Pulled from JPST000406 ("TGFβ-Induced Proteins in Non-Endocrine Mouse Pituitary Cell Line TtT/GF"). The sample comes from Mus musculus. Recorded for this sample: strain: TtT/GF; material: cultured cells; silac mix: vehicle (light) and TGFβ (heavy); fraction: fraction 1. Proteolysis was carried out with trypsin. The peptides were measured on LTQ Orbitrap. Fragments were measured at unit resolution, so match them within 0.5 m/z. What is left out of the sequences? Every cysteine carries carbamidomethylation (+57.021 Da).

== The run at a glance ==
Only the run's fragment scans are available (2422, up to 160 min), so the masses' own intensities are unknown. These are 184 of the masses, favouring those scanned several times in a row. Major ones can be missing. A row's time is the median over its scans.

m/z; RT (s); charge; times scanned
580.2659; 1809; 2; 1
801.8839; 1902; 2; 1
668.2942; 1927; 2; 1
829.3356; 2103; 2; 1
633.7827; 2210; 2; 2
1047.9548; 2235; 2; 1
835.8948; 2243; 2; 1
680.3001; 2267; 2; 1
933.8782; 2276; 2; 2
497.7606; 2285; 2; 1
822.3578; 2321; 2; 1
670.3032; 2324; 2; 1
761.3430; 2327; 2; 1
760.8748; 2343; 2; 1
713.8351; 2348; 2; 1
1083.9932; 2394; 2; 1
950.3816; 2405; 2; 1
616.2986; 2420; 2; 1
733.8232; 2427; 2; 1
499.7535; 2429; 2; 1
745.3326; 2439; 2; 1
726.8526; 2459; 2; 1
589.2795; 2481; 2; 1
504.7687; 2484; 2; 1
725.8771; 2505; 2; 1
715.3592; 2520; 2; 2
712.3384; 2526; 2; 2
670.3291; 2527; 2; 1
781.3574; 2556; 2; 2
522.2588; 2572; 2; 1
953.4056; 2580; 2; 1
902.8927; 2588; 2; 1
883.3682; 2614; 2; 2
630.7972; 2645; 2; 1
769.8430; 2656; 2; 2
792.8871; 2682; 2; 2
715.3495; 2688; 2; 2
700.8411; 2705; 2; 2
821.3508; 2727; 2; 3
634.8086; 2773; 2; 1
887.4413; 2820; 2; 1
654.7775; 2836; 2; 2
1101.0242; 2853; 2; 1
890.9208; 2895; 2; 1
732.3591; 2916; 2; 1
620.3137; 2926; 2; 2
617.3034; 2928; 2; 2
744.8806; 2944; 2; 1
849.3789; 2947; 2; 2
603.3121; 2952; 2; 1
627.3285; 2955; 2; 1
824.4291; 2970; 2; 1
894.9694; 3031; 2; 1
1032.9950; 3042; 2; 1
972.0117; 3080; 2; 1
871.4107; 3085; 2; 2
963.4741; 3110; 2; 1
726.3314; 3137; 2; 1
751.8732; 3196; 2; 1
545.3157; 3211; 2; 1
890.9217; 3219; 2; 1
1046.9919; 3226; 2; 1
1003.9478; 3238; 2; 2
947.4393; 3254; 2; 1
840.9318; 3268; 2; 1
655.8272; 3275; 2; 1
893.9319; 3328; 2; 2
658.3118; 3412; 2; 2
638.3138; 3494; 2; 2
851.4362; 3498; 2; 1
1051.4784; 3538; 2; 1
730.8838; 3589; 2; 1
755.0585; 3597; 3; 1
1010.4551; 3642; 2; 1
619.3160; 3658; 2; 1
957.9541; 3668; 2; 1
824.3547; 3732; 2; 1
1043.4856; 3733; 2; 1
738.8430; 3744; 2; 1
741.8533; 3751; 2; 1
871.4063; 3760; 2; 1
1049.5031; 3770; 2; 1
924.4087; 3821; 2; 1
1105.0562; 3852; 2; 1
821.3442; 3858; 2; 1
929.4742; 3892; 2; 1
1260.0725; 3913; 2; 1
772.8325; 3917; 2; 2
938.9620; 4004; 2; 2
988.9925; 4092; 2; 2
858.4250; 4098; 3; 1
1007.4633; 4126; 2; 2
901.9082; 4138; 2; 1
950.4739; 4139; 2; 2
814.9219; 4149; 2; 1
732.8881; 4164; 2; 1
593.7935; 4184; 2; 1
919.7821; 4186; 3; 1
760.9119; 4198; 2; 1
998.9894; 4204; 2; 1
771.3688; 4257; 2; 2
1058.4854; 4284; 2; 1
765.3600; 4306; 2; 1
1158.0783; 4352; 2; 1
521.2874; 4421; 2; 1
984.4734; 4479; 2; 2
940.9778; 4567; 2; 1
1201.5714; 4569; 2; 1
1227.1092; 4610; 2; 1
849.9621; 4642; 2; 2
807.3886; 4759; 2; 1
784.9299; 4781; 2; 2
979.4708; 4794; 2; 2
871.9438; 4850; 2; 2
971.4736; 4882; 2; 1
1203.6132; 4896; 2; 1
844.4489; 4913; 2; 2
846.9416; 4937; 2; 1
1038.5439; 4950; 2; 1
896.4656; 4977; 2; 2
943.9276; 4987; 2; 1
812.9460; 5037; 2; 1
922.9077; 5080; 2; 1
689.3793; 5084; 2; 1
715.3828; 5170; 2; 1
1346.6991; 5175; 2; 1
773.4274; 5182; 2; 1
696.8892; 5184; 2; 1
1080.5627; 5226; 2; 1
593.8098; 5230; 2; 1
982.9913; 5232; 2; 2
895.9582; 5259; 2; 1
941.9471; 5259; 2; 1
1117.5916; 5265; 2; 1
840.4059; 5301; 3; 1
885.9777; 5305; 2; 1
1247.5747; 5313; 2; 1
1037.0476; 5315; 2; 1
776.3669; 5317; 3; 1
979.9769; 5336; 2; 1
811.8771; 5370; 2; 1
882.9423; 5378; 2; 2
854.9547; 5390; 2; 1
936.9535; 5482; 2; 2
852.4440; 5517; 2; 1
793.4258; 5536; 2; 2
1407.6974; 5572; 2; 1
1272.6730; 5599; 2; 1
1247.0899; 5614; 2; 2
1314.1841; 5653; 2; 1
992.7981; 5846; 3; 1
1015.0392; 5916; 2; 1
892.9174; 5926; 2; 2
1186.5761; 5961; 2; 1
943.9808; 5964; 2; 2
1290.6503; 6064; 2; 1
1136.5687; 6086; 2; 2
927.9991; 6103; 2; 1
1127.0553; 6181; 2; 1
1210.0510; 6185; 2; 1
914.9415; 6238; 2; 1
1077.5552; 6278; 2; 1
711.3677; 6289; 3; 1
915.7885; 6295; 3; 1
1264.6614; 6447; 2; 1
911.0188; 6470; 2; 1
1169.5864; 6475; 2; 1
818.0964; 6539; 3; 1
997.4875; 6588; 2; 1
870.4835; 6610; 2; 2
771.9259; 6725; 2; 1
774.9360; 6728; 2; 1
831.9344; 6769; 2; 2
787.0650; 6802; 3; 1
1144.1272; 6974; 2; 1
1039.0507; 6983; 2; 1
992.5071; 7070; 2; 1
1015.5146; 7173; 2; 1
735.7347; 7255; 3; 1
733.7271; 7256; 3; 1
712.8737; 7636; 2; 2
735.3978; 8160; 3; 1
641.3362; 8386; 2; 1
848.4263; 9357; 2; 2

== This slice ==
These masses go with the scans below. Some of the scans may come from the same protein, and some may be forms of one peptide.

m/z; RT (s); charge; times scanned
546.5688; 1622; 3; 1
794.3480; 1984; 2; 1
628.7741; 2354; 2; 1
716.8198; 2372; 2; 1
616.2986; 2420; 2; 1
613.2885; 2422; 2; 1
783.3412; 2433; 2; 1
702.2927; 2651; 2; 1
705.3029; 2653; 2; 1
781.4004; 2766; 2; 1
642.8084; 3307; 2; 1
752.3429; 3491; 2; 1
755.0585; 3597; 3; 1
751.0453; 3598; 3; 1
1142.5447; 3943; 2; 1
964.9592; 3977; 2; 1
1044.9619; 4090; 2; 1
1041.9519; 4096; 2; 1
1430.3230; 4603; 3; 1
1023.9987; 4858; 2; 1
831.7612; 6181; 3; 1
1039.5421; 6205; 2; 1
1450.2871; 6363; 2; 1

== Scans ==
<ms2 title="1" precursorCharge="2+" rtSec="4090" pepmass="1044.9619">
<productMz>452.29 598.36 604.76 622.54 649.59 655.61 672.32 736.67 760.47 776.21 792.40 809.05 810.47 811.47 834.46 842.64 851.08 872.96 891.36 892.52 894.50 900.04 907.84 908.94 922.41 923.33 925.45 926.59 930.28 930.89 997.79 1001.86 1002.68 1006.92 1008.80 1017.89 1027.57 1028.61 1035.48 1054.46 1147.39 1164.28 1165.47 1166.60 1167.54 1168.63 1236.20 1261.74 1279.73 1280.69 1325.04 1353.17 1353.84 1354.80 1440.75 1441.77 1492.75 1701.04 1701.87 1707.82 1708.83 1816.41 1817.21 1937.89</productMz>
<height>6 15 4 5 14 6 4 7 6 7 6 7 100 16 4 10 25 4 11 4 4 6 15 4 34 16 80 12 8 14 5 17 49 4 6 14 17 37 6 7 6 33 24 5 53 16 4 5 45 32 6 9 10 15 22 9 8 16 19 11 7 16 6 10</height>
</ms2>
Peaks accounted for:
598.36: y5
810.47: y7 +PD
925.45: y8 +D
1054.46: y9 +E
1167.54: y10 +L
1353.84: y11 +W
1440.75: y12 +S
851.08: y14^2+ +PY
922.41: b7
1035.48: b8 +L
1279.73: b10 +ED
1707.82: b14
792.40: y7-H2O
894.50: a7
811.47: y7 isotope
923.33: b7 isotope
926.59: y8 isotope
1168.63: y10 isotope
1280.69: b10 isotope
1441.77: y12 isotope
1708.83: b14 isotope
Best candidate: ICDPYSWLEDPDSEQTK[+6.0201] (very high)

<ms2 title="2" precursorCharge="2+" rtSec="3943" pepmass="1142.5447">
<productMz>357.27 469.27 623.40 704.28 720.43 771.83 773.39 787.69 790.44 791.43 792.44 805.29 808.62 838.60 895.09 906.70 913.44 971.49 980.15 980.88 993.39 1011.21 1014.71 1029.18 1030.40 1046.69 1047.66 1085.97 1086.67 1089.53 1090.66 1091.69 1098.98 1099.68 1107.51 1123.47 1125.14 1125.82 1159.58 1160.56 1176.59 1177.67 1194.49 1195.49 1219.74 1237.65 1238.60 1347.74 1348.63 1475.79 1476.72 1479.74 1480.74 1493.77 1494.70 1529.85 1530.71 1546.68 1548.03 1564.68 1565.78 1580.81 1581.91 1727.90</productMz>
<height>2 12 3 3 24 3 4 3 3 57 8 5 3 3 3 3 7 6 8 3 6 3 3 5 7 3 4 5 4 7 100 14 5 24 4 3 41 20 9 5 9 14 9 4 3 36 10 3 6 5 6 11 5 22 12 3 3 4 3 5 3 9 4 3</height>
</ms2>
Peaks accounted for:
623.40: y5
720.43: y6 +P
791.43: y7 +A
993.39: y9 +SD
1090.66: y10 +P
1237.65: y11 +F
1479.74: y13 +NQ
1580.81: y14 +T
1727.90: y15 +F
980.15: y18^2+ +GSS
1085.97: y20^2+ +PD
704.28: b7
805.29: b8 +T
1194.49: b11 +NQF
1493.77: b14 +PSD
1564.68: b15 +A
773.39: y7-H2O
1219.74: y11-H2O
1347.74: y12-H2O
1348.63: y12-NH3
1030.40: b10-NH3
1176.59: b11-H2O
1177.67: b11-NH3
1475.79: b14-H2O
1476.72: b14-NH3
1546.68: b15-H2O
792.44: y7 isotope
1091.69: y10 isotope
1195.49: b11 isotope
1238.60: y11 isotope
1480.74: y13 isotope
1494.70: b14 isotope
1565.78: b15 isotope
1581.91: y14 isotope
Best candidate: LPDGSSFTNQFPSDAPLEEAR[+6.0201] (very high)

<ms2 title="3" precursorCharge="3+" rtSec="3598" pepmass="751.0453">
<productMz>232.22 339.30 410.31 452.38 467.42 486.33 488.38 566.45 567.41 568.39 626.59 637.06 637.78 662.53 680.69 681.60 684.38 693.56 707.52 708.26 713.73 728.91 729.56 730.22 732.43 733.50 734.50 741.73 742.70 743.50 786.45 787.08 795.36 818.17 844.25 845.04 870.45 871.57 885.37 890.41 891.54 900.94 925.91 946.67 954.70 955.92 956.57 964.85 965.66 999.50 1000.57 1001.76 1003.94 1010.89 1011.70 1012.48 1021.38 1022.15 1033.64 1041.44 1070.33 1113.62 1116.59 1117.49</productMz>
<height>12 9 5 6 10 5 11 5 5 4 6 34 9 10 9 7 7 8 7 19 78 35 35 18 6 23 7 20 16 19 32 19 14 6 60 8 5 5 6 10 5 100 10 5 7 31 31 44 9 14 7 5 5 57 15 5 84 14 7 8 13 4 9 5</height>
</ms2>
Peaks accounted for:
232.22: y2 +GR
890.41: y8
1116.59: y10 +PE
637.06: y11^2+ +R
693.56: y12^2+ +I
728.91: y13^2+ +A
786.45: y14^2+ +D
844.25: y15^2+ +D
964.85: y17^2+ +QL
1021.38: y18^2+ +L
713.73: y19^3+ +P
452.38: b4
1010.89: b18^2+
684.38: y12-H2O^2+
662.53: b6-H2O or y6
795.36: b7 or b14^2+
891.54: y8 isotope
1117.49: y10 isotope
Best candidate: LPLQLDDAIRPEVEGEEDGR (very high)

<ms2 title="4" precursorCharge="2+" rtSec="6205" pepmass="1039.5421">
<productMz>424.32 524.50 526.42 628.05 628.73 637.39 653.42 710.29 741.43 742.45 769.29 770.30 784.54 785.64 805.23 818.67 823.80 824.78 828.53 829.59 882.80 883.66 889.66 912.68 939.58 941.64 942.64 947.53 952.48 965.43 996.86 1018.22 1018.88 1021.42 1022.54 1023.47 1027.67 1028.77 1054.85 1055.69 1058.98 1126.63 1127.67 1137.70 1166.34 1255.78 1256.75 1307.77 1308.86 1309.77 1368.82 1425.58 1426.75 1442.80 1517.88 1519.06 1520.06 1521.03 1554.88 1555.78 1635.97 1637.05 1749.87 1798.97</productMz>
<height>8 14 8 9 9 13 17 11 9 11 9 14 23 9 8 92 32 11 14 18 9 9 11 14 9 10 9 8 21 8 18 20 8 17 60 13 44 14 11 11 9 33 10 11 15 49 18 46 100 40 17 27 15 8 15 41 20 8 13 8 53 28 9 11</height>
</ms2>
Peaks accounted for:
524.50: y4
637.39: y5 +L
784.54: y6 +F
912.68: y7 +Q
1027.67: y8 +D
1126.63: y9 +V
1255.78: y10 +E
628.73: y10^2+
1368.82: y11 +L
1425.58: y12 +G
770.30: y13^2+ +L
1635.97: y14 +P
818.67: y14^2+
947.53: y16^2+ +EE
653.42: b6
710.29: b7 +G
823.80: b8 +L
952.48: b9 +E
1554.88: b14
1798.97: b16 +ED
785.64: y6 isotope
824.78: b8 isotope
1028.77: y8 isotope
1127.67: y9 isotope
1256.75: y10 isotope
1426.75: y12 isotope
1555.78: b14 isotope
1637.05: y14 isotope
Best candidate: LAEEPLGLEVDQFLEDVR[+6.0201] (very high)

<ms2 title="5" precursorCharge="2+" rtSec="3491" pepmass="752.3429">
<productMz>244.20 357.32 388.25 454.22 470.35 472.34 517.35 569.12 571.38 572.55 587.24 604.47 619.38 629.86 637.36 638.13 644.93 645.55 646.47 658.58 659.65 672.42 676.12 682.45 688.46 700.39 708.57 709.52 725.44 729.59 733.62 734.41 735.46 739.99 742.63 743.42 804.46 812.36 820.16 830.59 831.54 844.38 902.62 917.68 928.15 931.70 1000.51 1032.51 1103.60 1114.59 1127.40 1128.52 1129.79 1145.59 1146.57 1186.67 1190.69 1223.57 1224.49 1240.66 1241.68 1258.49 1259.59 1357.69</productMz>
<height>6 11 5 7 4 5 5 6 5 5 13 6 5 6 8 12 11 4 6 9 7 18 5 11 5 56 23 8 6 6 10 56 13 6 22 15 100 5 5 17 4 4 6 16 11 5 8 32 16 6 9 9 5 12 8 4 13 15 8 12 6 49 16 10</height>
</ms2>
Peaks accounted for:
804.46: y6
917.68: y7 +L
1032.51: y8 +D
1103.60: y9 +A
1190.69: y10 +S
646.47: y11^2+ +T
472.34: b5
587.24: b6 +D
700.39: b7 +L
1258.49: b11
1357.69: b12 +V
637.36: y11-H2O^2+
454.22: b5-H2O
682.45: b7-H2O
1240.66: b11-H2O
672.42: a7
1241.68: b11-H2O isotope
1259.59: b11 isotope
Best candidate: DPTSADLPWCDVK (very high)

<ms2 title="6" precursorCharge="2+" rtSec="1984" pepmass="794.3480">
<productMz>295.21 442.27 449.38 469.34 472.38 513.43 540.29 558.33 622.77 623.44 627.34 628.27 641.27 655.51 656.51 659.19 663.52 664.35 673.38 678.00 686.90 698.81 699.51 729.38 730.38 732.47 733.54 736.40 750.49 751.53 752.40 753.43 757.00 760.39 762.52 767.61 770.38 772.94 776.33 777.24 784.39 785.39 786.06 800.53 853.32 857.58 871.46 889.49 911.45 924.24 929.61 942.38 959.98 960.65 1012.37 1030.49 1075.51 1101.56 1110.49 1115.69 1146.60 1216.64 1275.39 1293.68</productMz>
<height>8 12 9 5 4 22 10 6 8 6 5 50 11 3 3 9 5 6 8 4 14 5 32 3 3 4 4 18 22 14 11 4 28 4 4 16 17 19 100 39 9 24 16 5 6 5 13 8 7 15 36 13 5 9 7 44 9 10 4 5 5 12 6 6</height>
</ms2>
Peaks accounted for:
295.21: y2 +NR[+6.0201]
442.27: y3 +M[+15.9949]
513.43: y4 +A
628.27: y5 +D
699.51: y6 +A
800.53: y7 +T
929.61: y8 +E
1030.49: y9 +T
1101.56: y10 +A
1216.64: y11 +D
673.38: y12^2+ +E
558.33: b5
659.19: b6 +T
889.49: b8 +ET
960.65: b9 +A
1075.51: b10 +D
1146.60: b11 +A
1293.68: b12 +M[+15.9949]
911.45: y8-H2O
469.34: b4-H2O
540.29: b5-H2O
641.27: b6-H2O
770.38: b7-H2O
871.46: b8-H2O
942.38: b9-H2O
760.39: a7
785.39: prec-H2O^2+
Best candidate: ELEDATETADAM[+15.9949]NR[+6.0201] (very high)

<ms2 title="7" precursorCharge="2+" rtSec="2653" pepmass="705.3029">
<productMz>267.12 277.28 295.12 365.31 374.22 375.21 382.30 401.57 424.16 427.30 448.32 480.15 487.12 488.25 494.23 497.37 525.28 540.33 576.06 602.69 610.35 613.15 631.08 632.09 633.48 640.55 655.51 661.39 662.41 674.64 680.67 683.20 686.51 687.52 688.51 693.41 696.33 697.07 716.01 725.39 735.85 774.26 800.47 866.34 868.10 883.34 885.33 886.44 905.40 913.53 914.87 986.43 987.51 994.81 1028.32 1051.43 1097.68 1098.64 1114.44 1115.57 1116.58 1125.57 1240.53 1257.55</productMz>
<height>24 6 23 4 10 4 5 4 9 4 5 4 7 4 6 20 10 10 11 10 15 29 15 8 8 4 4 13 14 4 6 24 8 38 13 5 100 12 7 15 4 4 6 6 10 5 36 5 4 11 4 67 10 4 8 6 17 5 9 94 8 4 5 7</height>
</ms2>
Peaks accounted for:
382.30: y3 +NDK[+6.0201]
497.37: y4 +D
610.35: y5 +L
725.39: y6 +D
885.33: y7 +C
986.43: y8 +T
1115.57: y9 +E
295.12: b2 +FF
424.16: b3 +E
525.28: b4 +T
800.47: b6 +CD
913.53: b7 +L
1028.32: b8 +D
1257.55: b10 +ND
365.31: y3-NH3
480.15: y4-NH3
277.28: b2-H2O
1125.57: b9-NH3
1240.53: b10-NH3
267.12: a2
1114.44: a9
696.33: prec-H2O^2+
886.44: y7 isotope
987.51: y8 isotope
1116.58: y9 isotope
Best candidate: FFETCDLDNDK[+6.0201] (very high)

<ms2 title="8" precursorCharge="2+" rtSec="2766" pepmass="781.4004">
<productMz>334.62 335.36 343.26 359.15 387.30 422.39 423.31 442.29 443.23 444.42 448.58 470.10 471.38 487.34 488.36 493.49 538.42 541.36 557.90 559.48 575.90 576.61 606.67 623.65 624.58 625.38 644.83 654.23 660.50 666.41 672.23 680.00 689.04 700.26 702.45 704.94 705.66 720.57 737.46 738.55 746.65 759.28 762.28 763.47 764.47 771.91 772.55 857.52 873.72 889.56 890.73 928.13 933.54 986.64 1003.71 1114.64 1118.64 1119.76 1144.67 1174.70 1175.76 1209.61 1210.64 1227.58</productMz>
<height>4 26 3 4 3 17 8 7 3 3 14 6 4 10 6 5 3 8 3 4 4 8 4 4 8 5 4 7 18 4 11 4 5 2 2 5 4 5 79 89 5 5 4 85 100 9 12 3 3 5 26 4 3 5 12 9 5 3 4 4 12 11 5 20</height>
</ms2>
Peaks accounted for:
335.36: y3 +PGR[+6.0201]
448.58: y4 +L
576.61: y5 +Q
705.66: y6 +E
890.73: y8 +NA
1003.71: y9 +I
1118.64: y10 +D
1175.76: y11 +G
387.30: b4
444.42: b5 +G
672.23: b7 +DI
857.52: b9 +NA
1114.64: b11 +EQ
1227.58: b12 +L
541.36: b6-H2O
1209.61: b12-H2O
772.55: prec-H2O^2+
1119.76: y10 isotope
Best candidate: TGDLGDINAEQLPGR[+6.0201] (very high)

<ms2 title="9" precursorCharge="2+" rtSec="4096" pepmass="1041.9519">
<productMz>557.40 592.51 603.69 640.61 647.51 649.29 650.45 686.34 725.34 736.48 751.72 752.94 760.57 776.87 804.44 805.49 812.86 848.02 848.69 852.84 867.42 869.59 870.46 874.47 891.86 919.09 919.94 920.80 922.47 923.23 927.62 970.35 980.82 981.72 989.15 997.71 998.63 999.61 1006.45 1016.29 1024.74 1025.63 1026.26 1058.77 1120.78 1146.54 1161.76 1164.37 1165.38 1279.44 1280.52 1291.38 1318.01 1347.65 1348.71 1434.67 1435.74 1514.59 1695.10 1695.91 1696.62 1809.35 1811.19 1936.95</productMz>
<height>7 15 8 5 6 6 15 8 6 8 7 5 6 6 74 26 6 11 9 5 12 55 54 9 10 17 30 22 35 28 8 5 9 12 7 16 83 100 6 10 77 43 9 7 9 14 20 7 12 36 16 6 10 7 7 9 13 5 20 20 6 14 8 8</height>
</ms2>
Compared with scan 1, this peptide measures about 6.02 Da lighter. Recurring here: that scan's b7 and b10. Shifted by that mass: scan 1's y5 to 592.51, y7 to 804.44, y10 to 1161.76, y11 to 1347.65, y12 to 1434.67.
Peaks accounted for:
592.51: y5
804.44: y7 +PD
1161.76: y10 +LED
1347.65: y11 +W
1434.67: y12 +S
1695.10: y14 +PY
848.02: y14^2+
649.29: b5
736.48: b6 +S
922.47: b7 +W
1164.37: b9 +LE
1279.44: b10 +D
1936.95: b16
1146.54: b9-H2O
805.49: y7 isotope
1280.52: b10 isotope
1695.91: y14 isotope
Best candidate: ICDPYSWLEDPDSEQTK (very high)

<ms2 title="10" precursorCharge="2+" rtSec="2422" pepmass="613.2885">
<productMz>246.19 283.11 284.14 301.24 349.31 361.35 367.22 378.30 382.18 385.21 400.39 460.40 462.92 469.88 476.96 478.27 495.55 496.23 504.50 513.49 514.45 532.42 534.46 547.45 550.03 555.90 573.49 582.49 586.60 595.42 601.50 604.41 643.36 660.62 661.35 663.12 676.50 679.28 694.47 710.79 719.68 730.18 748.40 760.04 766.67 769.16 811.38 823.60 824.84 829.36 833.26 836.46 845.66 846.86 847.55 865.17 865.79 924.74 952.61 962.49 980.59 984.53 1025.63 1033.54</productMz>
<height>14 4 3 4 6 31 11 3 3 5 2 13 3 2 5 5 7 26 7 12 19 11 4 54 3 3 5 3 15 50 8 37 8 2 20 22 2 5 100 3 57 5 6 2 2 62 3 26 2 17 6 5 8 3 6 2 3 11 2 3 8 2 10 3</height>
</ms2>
Peaks accounted for:
246.19: y2 +AR
361.35: y3 +D
460.40: y4 +V
547.45: y5 +S
694.47: y6 +F
823.60: y7 +E
924.74: y8 +T
462.92: y8^2+
1025.63: y9 +T
513.49: y9^2+
532.42: b5
980.59: b9
676.50: y6-H2O
514.45: b5-H2O
661.35: b6-H2O
748.40: b7-H2O
847.55: b8-H2O
962.49: b9-H2O
1033.54: b10-H2O
952.61: a9
604.41: prec-H2O^2+
Best candidate: EATTEFSVDAR (very high)

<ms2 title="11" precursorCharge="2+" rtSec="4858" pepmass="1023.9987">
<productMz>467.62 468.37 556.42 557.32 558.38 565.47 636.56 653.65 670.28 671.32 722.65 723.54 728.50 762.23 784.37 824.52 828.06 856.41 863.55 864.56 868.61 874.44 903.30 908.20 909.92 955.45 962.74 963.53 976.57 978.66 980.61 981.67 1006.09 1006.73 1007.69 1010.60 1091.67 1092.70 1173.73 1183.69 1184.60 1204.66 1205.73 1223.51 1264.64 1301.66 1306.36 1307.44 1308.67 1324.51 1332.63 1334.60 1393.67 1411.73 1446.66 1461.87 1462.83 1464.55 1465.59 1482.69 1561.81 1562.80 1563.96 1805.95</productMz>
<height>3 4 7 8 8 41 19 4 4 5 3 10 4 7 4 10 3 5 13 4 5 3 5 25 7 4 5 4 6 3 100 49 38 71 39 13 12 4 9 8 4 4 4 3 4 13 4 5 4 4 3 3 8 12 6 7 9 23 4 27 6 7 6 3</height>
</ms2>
Peaks accounted for:
468.37: y4
565.47: y5 +P
636.56: y6 +A
723.54: y7 +S
824.52: y8 +T
1010.60: y9 +W
1173.73: y10 +Y
1301.66: y12 +GA
874.44: b9
1223.51: b11 +YW
1324.51: b12 +T
1411.73: b13 +S
1482.69: b14 +A
728.50: b7-H2O
856.41: b9-H2O
1393.67: b13-H2O
1464.55: b14-H2O
1561.81: b15-H2O
1465.59: b14-H2O isotope
Best candidate: DITDTSIGAYWTSAPGMVR[+6.0201] (very high)

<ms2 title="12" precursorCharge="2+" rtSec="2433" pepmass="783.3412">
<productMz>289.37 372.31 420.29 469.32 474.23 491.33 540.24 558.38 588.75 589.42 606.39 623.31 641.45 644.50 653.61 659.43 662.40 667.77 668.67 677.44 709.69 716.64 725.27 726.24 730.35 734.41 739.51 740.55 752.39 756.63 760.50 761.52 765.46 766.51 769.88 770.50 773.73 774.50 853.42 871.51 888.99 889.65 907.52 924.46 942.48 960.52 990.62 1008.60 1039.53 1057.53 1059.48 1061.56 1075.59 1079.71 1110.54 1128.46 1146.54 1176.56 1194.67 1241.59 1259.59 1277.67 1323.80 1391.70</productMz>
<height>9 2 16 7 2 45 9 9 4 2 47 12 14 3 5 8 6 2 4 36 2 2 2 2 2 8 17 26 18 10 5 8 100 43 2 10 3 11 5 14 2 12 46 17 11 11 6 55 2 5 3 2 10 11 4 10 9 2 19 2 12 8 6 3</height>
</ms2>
Against scan 6, the neutral mass is about 22.01 Da lighter. Recurring here: scan 6's b5, b6, b8, b9, b10 and b11. Shifted by that mass: scan 6's y3 to 420.29, y4 to 491.33, y5 to 606.39, y6 to 677.44, y8 to 907.52.
Peaks accounted for:
289.37: y2 +NR
420.29: y3 +M
491.33: y4 +A
606.39: y5 +D
677.44: y6 +A
907.52: y8 +ET
1008.60: y9 +T
1079.71: y10 +A
1194.67: y11 +D
1323.80: y12 +E
662.40: y12^2+
372.31: b3 +ELE
558.38: b5 +DA
659.43: b6 +T
889.65: b8 +ET
960.52: b9 +A
1075.59: b10 +D
1146.54: b11 +A
1277.67: b12 +M
1391.70: b13 +N
761.52: y7-NH3
990.62: y9-H2O
1061.56: y10-H2O
1176.56: y11-H2O
469.32: b4-H2O
641.45: b6-H2O
770.50: b7-H2O
871.51: b8-H2O
942.48: b9-H2O
1057.53: b10-H2O
1259.59: b12-H2O
540.24: b5-H2O or y10^2+
774.50: prec-H2O^2+
Best candidate: ELEDATETADAMNR (very high)

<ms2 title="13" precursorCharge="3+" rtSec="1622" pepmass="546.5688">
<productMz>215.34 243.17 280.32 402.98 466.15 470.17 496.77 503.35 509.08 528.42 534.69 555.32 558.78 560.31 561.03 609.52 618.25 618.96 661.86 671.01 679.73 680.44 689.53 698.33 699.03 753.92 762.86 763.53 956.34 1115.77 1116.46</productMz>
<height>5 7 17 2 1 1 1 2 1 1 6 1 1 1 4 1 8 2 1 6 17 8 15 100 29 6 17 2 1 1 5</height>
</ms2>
Peaks accounted for:
280.32: y2 +VR[+6.0201]
561.03: y10^2+
618.25: y11^2+ +D
698.33: y12^2+ +C
762.86: y13^2+ +E
243.17: b2 +IE
402.98: b3 +C
679.73: b12^2+
689.53: y12-H2O^2+
753.92: y13-H2O^2+
671.01: b12-H2O^2+
215.34: a2
Best candidate: IECDDK[+6.0201]GDGSCDVR[+6.0201] (very high)

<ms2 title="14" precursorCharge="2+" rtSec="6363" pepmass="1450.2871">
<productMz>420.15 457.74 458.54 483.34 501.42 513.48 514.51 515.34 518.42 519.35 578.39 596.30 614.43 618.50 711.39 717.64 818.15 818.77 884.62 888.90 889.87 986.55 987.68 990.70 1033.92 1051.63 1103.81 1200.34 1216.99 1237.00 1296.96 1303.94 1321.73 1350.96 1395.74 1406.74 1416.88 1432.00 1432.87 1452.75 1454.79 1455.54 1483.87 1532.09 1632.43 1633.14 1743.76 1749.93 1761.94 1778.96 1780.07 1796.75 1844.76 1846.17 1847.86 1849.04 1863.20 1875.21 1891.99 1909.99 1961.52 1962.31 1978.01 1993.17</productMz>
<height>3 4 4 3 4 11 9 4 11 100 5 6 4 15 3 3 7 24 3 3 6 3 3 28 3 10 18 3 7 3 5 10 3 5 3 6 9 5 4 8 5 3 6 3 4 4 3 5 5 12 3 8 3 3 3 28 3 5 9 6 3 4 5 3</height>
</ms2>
Peaks accounted for:
519.35: y5
618.50: y6 +V
717.64: y7 +V
818.77: y8 +T
889.87: y9 +A
990.70: y10 +T
1103.81: y11 +L
1216.99: y12 +L
1303.94: y13 +S
1416.88: y14 +L
1532.09: y15 +D
1633.14: y16 +T
1849.04: y18 +SE
1962.31: y19 +I
1200.34: y23^2+
614.43: b7
711.39: b8 +P
1051.63: b11 +INI
1483.87: b15
1909.99: b19
483.34: b6-H2O
596.30: b7-H2O
1350.96: b14-H2O
1778.96: b18-H2O
1891.99: b19-H2O
1993.17: b20-H2O
Best candidate: VGSAADIPINISETDLSLLTATVVPPSGR[+6.0201] (very high)

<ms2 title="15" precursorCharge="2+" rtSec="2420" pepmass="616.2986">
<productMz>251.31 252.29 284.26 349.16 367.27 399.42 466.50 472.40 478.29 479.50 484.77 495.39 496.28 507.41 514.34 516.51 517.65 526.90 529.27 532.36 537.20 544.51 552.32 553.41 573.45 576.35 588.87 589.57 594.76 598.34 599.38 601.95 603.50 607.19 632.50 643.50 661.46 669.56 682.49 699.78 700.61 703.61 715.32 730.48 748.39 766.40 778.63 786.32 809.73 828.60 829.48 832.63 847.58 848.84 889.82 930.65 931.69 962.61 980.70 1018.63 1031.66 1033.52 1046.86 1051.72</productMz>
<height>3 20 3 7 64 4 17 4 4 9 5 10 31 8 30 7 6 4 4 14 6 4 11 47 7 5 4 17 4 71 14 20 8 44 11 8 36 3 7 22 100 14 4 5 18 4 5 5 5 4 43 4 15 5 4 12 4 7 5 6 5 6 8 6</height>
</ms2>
Relative to scan 10, this peptide measures about 6.02 Da heavier. Recurring here: that scan's b5. Moved by the same mass: scan 10's y2 to 252.29, y3 to 367.27, y4 to 466.50, y5 to 553.41, y6 to 700.61.
Peaks accounted for:
252.29: y2 +AR[+6.0201]
367.27: y3 +D
466.50: y4 +V
553.41: y5 +S
700.61: y6 +F
829.48: y7 +E
930.65: y8 +T
1031.66: y9 +T
516.51: y9^2+
532.36: b5
766.40: b7 +FS
682.49: y6-H2O
507.41: y9-H2O^2+
284.26: b3-H2O
514.34: b5-H2O
661.46: b6-H2O
748.39: b7-H2O
847.58: b8-H2O
962.61: b9-H2O
1033.52: b10-H2O
607.19: prec-H2O^2+
931.69: y8 isotope
Best candidate: EATTEFSVDAR[+6.0201] (very high)

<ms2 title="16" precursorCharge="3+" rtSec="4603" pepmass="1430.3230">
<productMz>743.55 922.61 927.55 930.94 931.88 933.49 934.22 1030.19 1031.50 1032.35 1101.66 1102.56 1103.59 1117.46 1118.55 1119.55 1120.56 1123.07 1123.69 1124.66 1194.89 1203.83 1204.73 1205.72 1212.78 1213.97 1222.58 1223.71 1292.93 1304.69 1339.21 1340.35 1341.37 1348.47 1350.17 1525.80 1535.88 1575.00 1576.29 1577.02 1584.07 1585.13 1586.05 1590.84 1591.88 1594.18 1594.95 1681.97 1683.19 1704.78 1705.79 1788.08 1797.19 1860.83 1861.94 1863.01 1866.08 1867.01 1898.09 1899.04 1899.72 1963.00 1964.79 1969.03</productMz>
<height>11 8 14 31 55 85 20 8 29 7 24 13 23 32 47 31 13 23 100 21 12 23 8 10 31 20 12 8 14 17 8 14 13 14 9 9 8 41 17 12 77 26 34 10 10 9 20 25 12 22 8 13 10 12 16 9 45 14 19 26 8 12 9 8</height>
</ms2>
Peaks accounted for:
927.55: y8
1123.69: y10 +PV
1594.95: y14
1681.97: y15 +S
1866.08: y17 +PS
933.49: y17^2+
1031.50: y19^2+ +PV
1103.59: y21^2+ +GS
1899.04: y35^2+
1304.69: b11
1969.03: b17
1212.78: b22^2+
1348.47: b25^2+ +PSS
1584.07: b29^2+
1797.19: b33^2+
1963.00: b36^2+ +GCD
1205.72: y11-NH3
1203.83: b22-H2O^2+
1339.21: b25-H2O^2+
1575.00: b29-H2O^2+
1704.78: y32^2+ or b15
1788.08: b33-H2O^2+ or b16-H2O
1124.66: y10 isotope
1867.01: y17 isotope
Best candidate: VEYTPYEEGVHSVDVTYDGSPVPSSPFQVPVTEGCDPSR[+6.0201] (high)

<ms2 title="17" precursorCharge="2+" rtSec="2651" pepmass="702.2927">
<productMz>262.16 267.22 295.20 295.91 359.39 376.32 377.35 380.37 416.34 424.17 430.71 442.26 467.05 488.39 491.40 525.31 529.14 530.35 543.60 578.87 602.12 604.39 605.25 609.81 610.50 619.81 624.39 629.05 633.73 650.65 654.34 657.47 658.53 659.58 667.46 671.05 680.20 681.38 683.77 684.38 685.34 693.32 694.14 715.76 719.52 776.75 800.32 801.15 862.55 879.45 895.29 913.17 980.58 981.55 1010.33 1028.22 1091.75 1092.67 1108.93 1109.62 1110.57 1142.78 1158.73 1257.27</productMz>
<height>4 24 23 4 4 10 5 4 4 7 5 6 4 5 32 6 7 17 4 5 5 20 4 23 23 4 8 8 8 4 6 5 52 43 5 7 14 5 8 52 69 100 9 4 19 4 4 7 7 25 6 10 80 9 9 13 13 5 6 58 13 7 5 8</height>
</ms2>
Against scan 7, this peptide measures about 6.02 Da lighter. Shared peaks include scan 7's b2, b3, b4 and b6. Shifted by that mass: scan 7's y3 to 376.32, y4 to 491.40, y5 to 604.39, y6 to 719.52, y7 to 879.45.
Peaks accounted for:
262.16: y2 +DK
376.32: y3 +N
491.40: y4 +D
604.39: y5 +L
719.52: y6 +D
879.45: y7 +C
980.58: y8 +T
1109.62: y9 +E
629.05: y10^2+ +F
295.20: b2 +FF
424.17: b3 +E
525.31: b4 +T
685.34: b5 +C
800.32: b6 +D
359.39: y3-NH3
862.55: y7-NH3
667.46: b5-H2O
1010.33: b8-H2O
267.22: a2
693.32: prec-H2O^2+
605.25: y5 isotope
981.55: y8 isotope
1110.57: y9 isotope
Best candidate: FFETCDLDNDK (very high)

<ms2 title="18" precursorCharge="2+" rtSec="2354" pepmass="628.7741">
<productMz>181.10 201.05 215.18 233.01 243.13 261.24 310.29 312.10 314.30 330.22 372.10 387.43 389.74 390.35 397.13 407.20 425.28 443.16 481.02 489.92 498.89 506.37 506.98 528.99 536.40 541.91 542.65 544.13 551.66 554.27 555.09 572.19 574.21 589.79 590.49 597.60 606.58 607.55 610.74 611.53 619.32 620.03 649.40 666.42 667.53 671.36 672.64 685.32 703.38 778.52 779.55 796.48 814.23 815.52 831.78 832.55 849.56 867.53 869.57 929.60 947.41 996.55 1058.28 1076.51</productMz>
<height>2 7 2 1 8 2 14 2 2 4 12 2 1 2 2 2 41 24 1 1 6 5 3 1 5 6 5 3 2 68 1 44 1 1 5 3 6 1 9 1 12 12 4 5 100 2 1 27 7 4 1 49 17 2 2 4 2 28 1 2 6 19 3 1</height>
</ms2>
Peaks accounted for:
310.29: y2 +ER[+6.0201]
425.28: y3 +D
554.27: y4 +E
667.53: y5 +L
796.48: y6 +E
867.53: y7 +A
996.55: y8 +E
498.89: y8^2+
590.49: b5
703.38: b6 +L
832.55: b7 +E
947.41: b8 +D
1076.51: b9 +E
536.40: y4-H2O
649.40: y5-H2O
778.52: y6-H2O
243.13: b2-H2O
372.10: b3-H2O
443.16: b4-H2O
572.19: b5-H2O
685.32: b6-H2O
619.32: prec-H2O^2+
555.09: y4 isotope
779.55: y6-H2O isotope
Best candidate: EMEAELEDER[+6.0201] (very high)

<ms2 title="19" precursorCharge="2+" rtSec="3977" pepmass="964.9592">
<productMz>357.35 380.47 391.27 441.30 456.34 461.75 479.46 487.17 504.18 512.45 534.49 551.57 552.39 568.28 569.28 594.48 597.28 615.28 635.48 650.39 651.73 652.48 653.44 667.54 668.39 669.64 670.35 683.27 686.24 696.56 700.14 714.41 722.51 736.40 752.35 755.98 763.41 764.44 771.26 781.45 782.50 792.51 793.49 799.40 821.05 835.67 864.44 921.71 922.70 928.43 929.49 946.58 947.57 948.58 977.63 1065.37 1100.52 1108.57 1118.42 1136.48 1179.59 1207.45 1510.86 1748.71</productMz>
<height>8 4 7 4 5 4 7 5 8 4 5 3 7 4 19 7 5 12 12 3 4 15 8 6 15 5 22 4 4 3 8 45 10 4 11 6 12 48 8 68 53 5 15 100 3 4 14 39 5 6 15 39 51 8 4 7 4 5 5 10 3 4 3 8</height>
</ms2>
Peaks accounted for:
380.47: y3 +AQR[+6.0201]
479.46: y4 +V
594.48: y5 +D
722.51: y6 +Q
793.49: y7 +A
864.44: y8 +A
977.63: y9 +L
1510.86: y14
755.98: y14^2+
799.40: y15^2+ +S
1065.37: b10
1136.48: b11 +A
1207.45: b12 +A
1748.71: b17
1118.42: b11-H2O
391.27: a4
Best candidate: DESSPYAAMLAAQDVAQR[+6.0201] (very high)

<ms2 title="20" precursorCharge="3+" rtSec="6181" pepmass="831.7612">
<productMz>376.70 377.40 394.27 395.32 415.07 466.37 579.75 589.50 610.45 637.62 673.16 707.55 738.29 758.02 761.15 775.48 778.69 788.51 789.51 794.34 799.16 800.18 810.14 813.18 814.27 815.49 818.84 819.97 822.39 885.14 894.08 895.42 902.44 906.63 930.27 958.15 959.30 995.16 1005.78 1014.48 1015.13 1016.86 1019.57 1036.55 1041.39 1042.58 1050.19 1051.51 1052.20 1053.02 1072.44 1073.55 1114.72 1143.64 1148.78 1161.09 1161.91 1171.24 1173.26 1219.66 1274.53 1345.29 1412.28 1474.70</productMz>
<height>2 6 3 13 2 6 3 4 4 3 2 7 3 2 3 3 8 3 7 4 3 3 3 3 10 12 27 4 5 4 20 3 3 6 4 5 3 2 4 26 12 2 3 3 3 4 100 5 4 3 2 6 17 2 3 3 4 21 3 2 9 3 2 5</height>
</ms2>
Peaks accounted for:
395.32: y3 +ELK[+6.0201]
466.37: y4 +A
707.55: y6 +QI
778.69: y7 +A
906.63: y8 +Q
1148.78: y10 +EL
610.45: y11^2+ +A
788.51: y14^2+ +DQI
1274.53: b12
1474.70: b14 +AE
894.08: b17^2+ +LQA
958.15: b18^2+ +Q
1014.48: b19^2+ +I
1050.19: b20^2+ +A
1114.72: b21^2+ +E
1171.24: b22^2+ +L
377.40: y3-H2O
Best candidate: LEGDSTDLSDQIAELQAQIAELK[+6.0201] (very high)

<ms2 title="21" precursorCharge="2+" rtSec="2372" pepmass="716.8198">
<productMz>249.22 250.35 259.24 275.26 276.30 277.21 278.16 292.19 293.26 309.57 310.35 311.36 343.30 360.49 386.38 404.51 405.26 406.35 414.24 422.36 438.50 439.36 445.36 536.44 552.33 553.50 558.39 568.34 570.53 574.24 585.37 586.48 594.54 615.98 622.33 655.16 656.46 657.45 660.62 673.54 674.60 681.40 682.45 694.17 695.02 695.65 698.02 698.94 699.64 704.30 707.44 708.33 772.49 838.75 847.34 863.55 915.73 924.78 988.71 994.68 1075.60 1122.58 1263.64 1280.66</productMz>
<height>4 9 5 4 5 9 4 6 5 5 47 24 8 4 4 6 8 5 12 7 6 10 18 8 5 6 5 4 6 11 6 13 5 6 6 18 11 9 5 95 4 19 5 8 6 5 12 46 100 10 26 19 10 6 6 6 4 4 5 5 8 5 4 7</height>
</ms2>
Peaks accounted for:
439.36: y4
586.48: y5 +F
657.45: y6 +A
1075.60: y9 +CEE
847.34: b7
1122.58: b9 +FQ
1280.66: b11 +GT
422.36: y4-NH3
568.34: y5-H2O
1263.64: b11-NH3
Best candidate: LDECEEAFQGTK[+6.0201] (very high)

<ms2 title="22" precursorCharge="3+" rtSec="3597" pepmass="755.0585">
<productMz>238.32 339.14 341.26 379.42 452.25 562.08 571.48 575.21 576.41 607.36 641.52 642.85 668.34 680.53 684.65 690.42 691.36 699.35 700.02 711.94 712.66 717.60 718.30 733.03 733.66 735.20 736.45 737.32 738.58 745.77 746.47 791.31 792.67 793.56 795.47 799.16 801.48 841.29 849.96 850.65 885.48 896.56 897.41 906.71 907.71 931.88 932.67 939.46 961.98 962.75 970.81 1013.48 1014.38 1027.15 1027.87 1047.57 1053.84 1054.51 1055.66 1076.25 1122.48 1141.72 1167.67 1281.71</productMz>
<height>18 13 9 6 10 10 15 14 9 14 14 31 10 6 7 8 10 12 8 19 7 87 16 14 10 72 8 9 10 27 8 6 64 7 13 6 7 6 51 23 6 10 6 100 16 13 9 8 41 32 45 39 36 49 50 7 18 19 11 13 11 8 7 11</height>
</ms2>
Relative to scan 3, the neutral mass is about 12.04 Da heavier. The peaks in common include that scan's b4. Shifted by that mass, divided by the ion's charge: that scan's y11^2+ to 642.85, y12^2+ to 699.35, y13^2+ to 735.20, y14^2+ to 792.67, y15^2+ to 849.96.
Peaks accounted for:
238.32: y2 +GR[+6.0201]
668.34: y6
896.56: y8 +VE
1122.48: y10 +PE
562.08: y10^2+
642.85: y11^2+ +R[+6.0201]
699.35: y12^2+ +I
735.20: y13^2+ +A
792.67: y14^2+ +D
849.96: y15^2+ +D
906.71: y16^2+ +L
970.81: y17^2+ +Q
1027.15: y18^2+ +L
717.60: y19^3+ +P
452.25: b4
680.53: b6 +LD
795.47: b7 +D
1141.72: b10 +AIR[+6.0201]
571.48: b10^2+
684.65: b12^2+ +PE
1013.48: b18^2+
690.42: y12-H2O^2+
897.41: y8 isotope
Best candidate: LPLQLDDAIR[+6.0201]PEVEGEEDGR[+6.0201] (very high)

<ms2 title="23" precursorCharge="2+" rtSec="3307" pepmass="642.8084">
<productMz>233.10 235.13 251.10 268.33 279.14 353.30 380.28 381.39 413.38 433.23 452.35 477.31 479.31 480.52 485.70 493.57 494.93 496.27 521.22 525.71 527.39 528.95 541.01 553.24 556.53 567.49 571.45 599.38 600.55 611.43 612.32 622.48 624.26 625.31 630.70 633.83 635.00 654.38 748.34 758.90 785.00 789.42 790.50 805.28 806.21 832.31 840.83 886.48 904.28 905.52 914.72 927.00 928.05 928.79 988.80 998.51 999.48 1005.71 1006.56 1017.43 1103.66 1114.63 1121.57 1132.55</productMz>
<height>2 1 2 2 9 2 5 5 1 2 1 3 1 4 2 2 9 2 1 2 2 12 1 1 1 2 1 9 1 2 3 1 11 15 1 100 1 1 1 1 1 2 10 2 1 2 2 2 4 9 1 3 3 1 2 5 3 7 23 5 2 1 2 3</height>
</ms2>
Peaks accounted for:
268.33: y2 +DK[+6.0201]
381.39: y3 +L
480.52: y4 +V
790.50: y6 +FY
905.52: y7 +D
1006.56: y8 +T
1121.57: y9 +D
279.14: b2 +YD
380.28: b3 +T
805.28: b6 +DFY
904.28: b7 +V
1017.43: b8 +L
1132.55: b9 +D
1103.66: y9-H2O
477.31: b4-H2O
624.26: b5-H2O
886.48: b7-H2O
494.93: y8-H2O^2+ or b4
625.31: y5-H2O or b5-NH3
633.83: prec-H2O^2+
806.21: b6 isotope
Best candidate: YDTDFYVLDK[+6.0201] (very high)

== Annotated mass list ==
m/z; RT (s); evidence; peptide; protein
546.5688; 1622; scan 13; IECDDK[+6.0201]GDGSCDVR[+6.0201]; Flna (or a close relative)
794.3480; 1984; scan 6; ELEDATETADAM[+15.9949]NR[+6.0201]; Myh9
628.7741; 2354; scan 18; EMEAELEDER[+6.0201]; Myh9
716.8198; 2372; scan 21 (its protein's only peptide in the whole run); LDECEEAFQGTK[+6.0201]; Psme3 (rests on one peptide)
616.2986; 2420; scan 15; EATTEFSVDAR[+6.0201]; Flna
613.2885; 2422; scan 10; EATTEFSVDAR; Flna
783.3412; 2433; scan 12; ELEDATETADAMNR; Myh9
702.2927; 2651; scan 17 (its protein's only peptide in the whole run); FFETCDLDNDK; Sparc (rests on one peptide)
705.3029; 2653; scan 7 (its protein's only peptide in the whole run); FFETCDLDNDK[+6.0201]; Sparc (rests on one peptide)
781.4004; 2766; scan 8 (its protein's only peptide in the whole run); TGDLGDINAEQLPGR[+6.0201]; Plaa (rests on one peptide)
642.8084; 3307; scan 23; YDTDFYVLDK[+6.0201]; Dars1
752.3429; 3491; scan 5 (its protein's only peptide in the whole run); DPTSADLPWCDVK; Raet1e (rests on one peptide)
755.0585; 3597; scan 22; LPLQLDDAIR[+6.0201]PEVEGEEDGR[+6.0201]; Dars1
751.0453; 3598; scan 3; LPLQLDDAIRPEVEGEEDGR; Dars1
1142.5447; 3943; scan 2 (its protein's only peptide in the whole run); LPDGSSFTNQFPSDAPLEEAR[+6.0201]; Ubxn4 (rests on one peptide)
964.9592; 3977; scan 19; DESSPYAAMLAAQDVAQR[+6.0201]; Rps14
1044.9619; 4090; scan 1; ICDPYSWLEDPDSEQTK[+6.0201]; Prep
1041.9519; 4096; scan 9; ICDPYSWLEDPDSEQTK; Prep
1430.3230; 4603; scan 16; VEYTPYEEGVHSVDVTYDGSPVPSSPFQVPVTEGCDPSR[+6.0201]; Flna
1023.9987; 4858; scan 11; DITDTSIGAYWTSAPGMVR[+6.0201]; Col12a1
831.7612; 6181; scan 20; LEGDSTDLSDQIAELQAQIAELK[+6.0201]; Myh9
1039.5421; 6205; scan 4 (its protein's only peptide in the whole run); LAEEPLGLEVDQFLEDVR[+6.0201]; Nop53 (rests on one peptide)
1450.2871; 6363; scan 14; VGSAADIPINISETDLSLLTATVVPPSGR[+6.0201]; Flna

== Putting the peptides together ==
- Scans 3, 22 and 23: 2 peptides of Aspartate--tRNA ligase, cytoplasmic (Dars1, Q922B2). These scans cover residues 152-171 and 384-393 of its 501 residues.
- Scans 6, 12, 18 and 20: 3 peptides of Myosin-9 (Myh9, Q8VDD5). These scans cover residues 1053-1075, 1593-1602 and 1899-1912 of its 1960 residues.
- Scans 10, 13, 14, 15 and 16: 4 peptides of Filamin-A (Flna, Q8BTM8). These scans cover residues 621-634, 1273-1283, 1319-1357 and 1965-1993 of its 2647 residues. 1 of the peptides could also come from a close relative.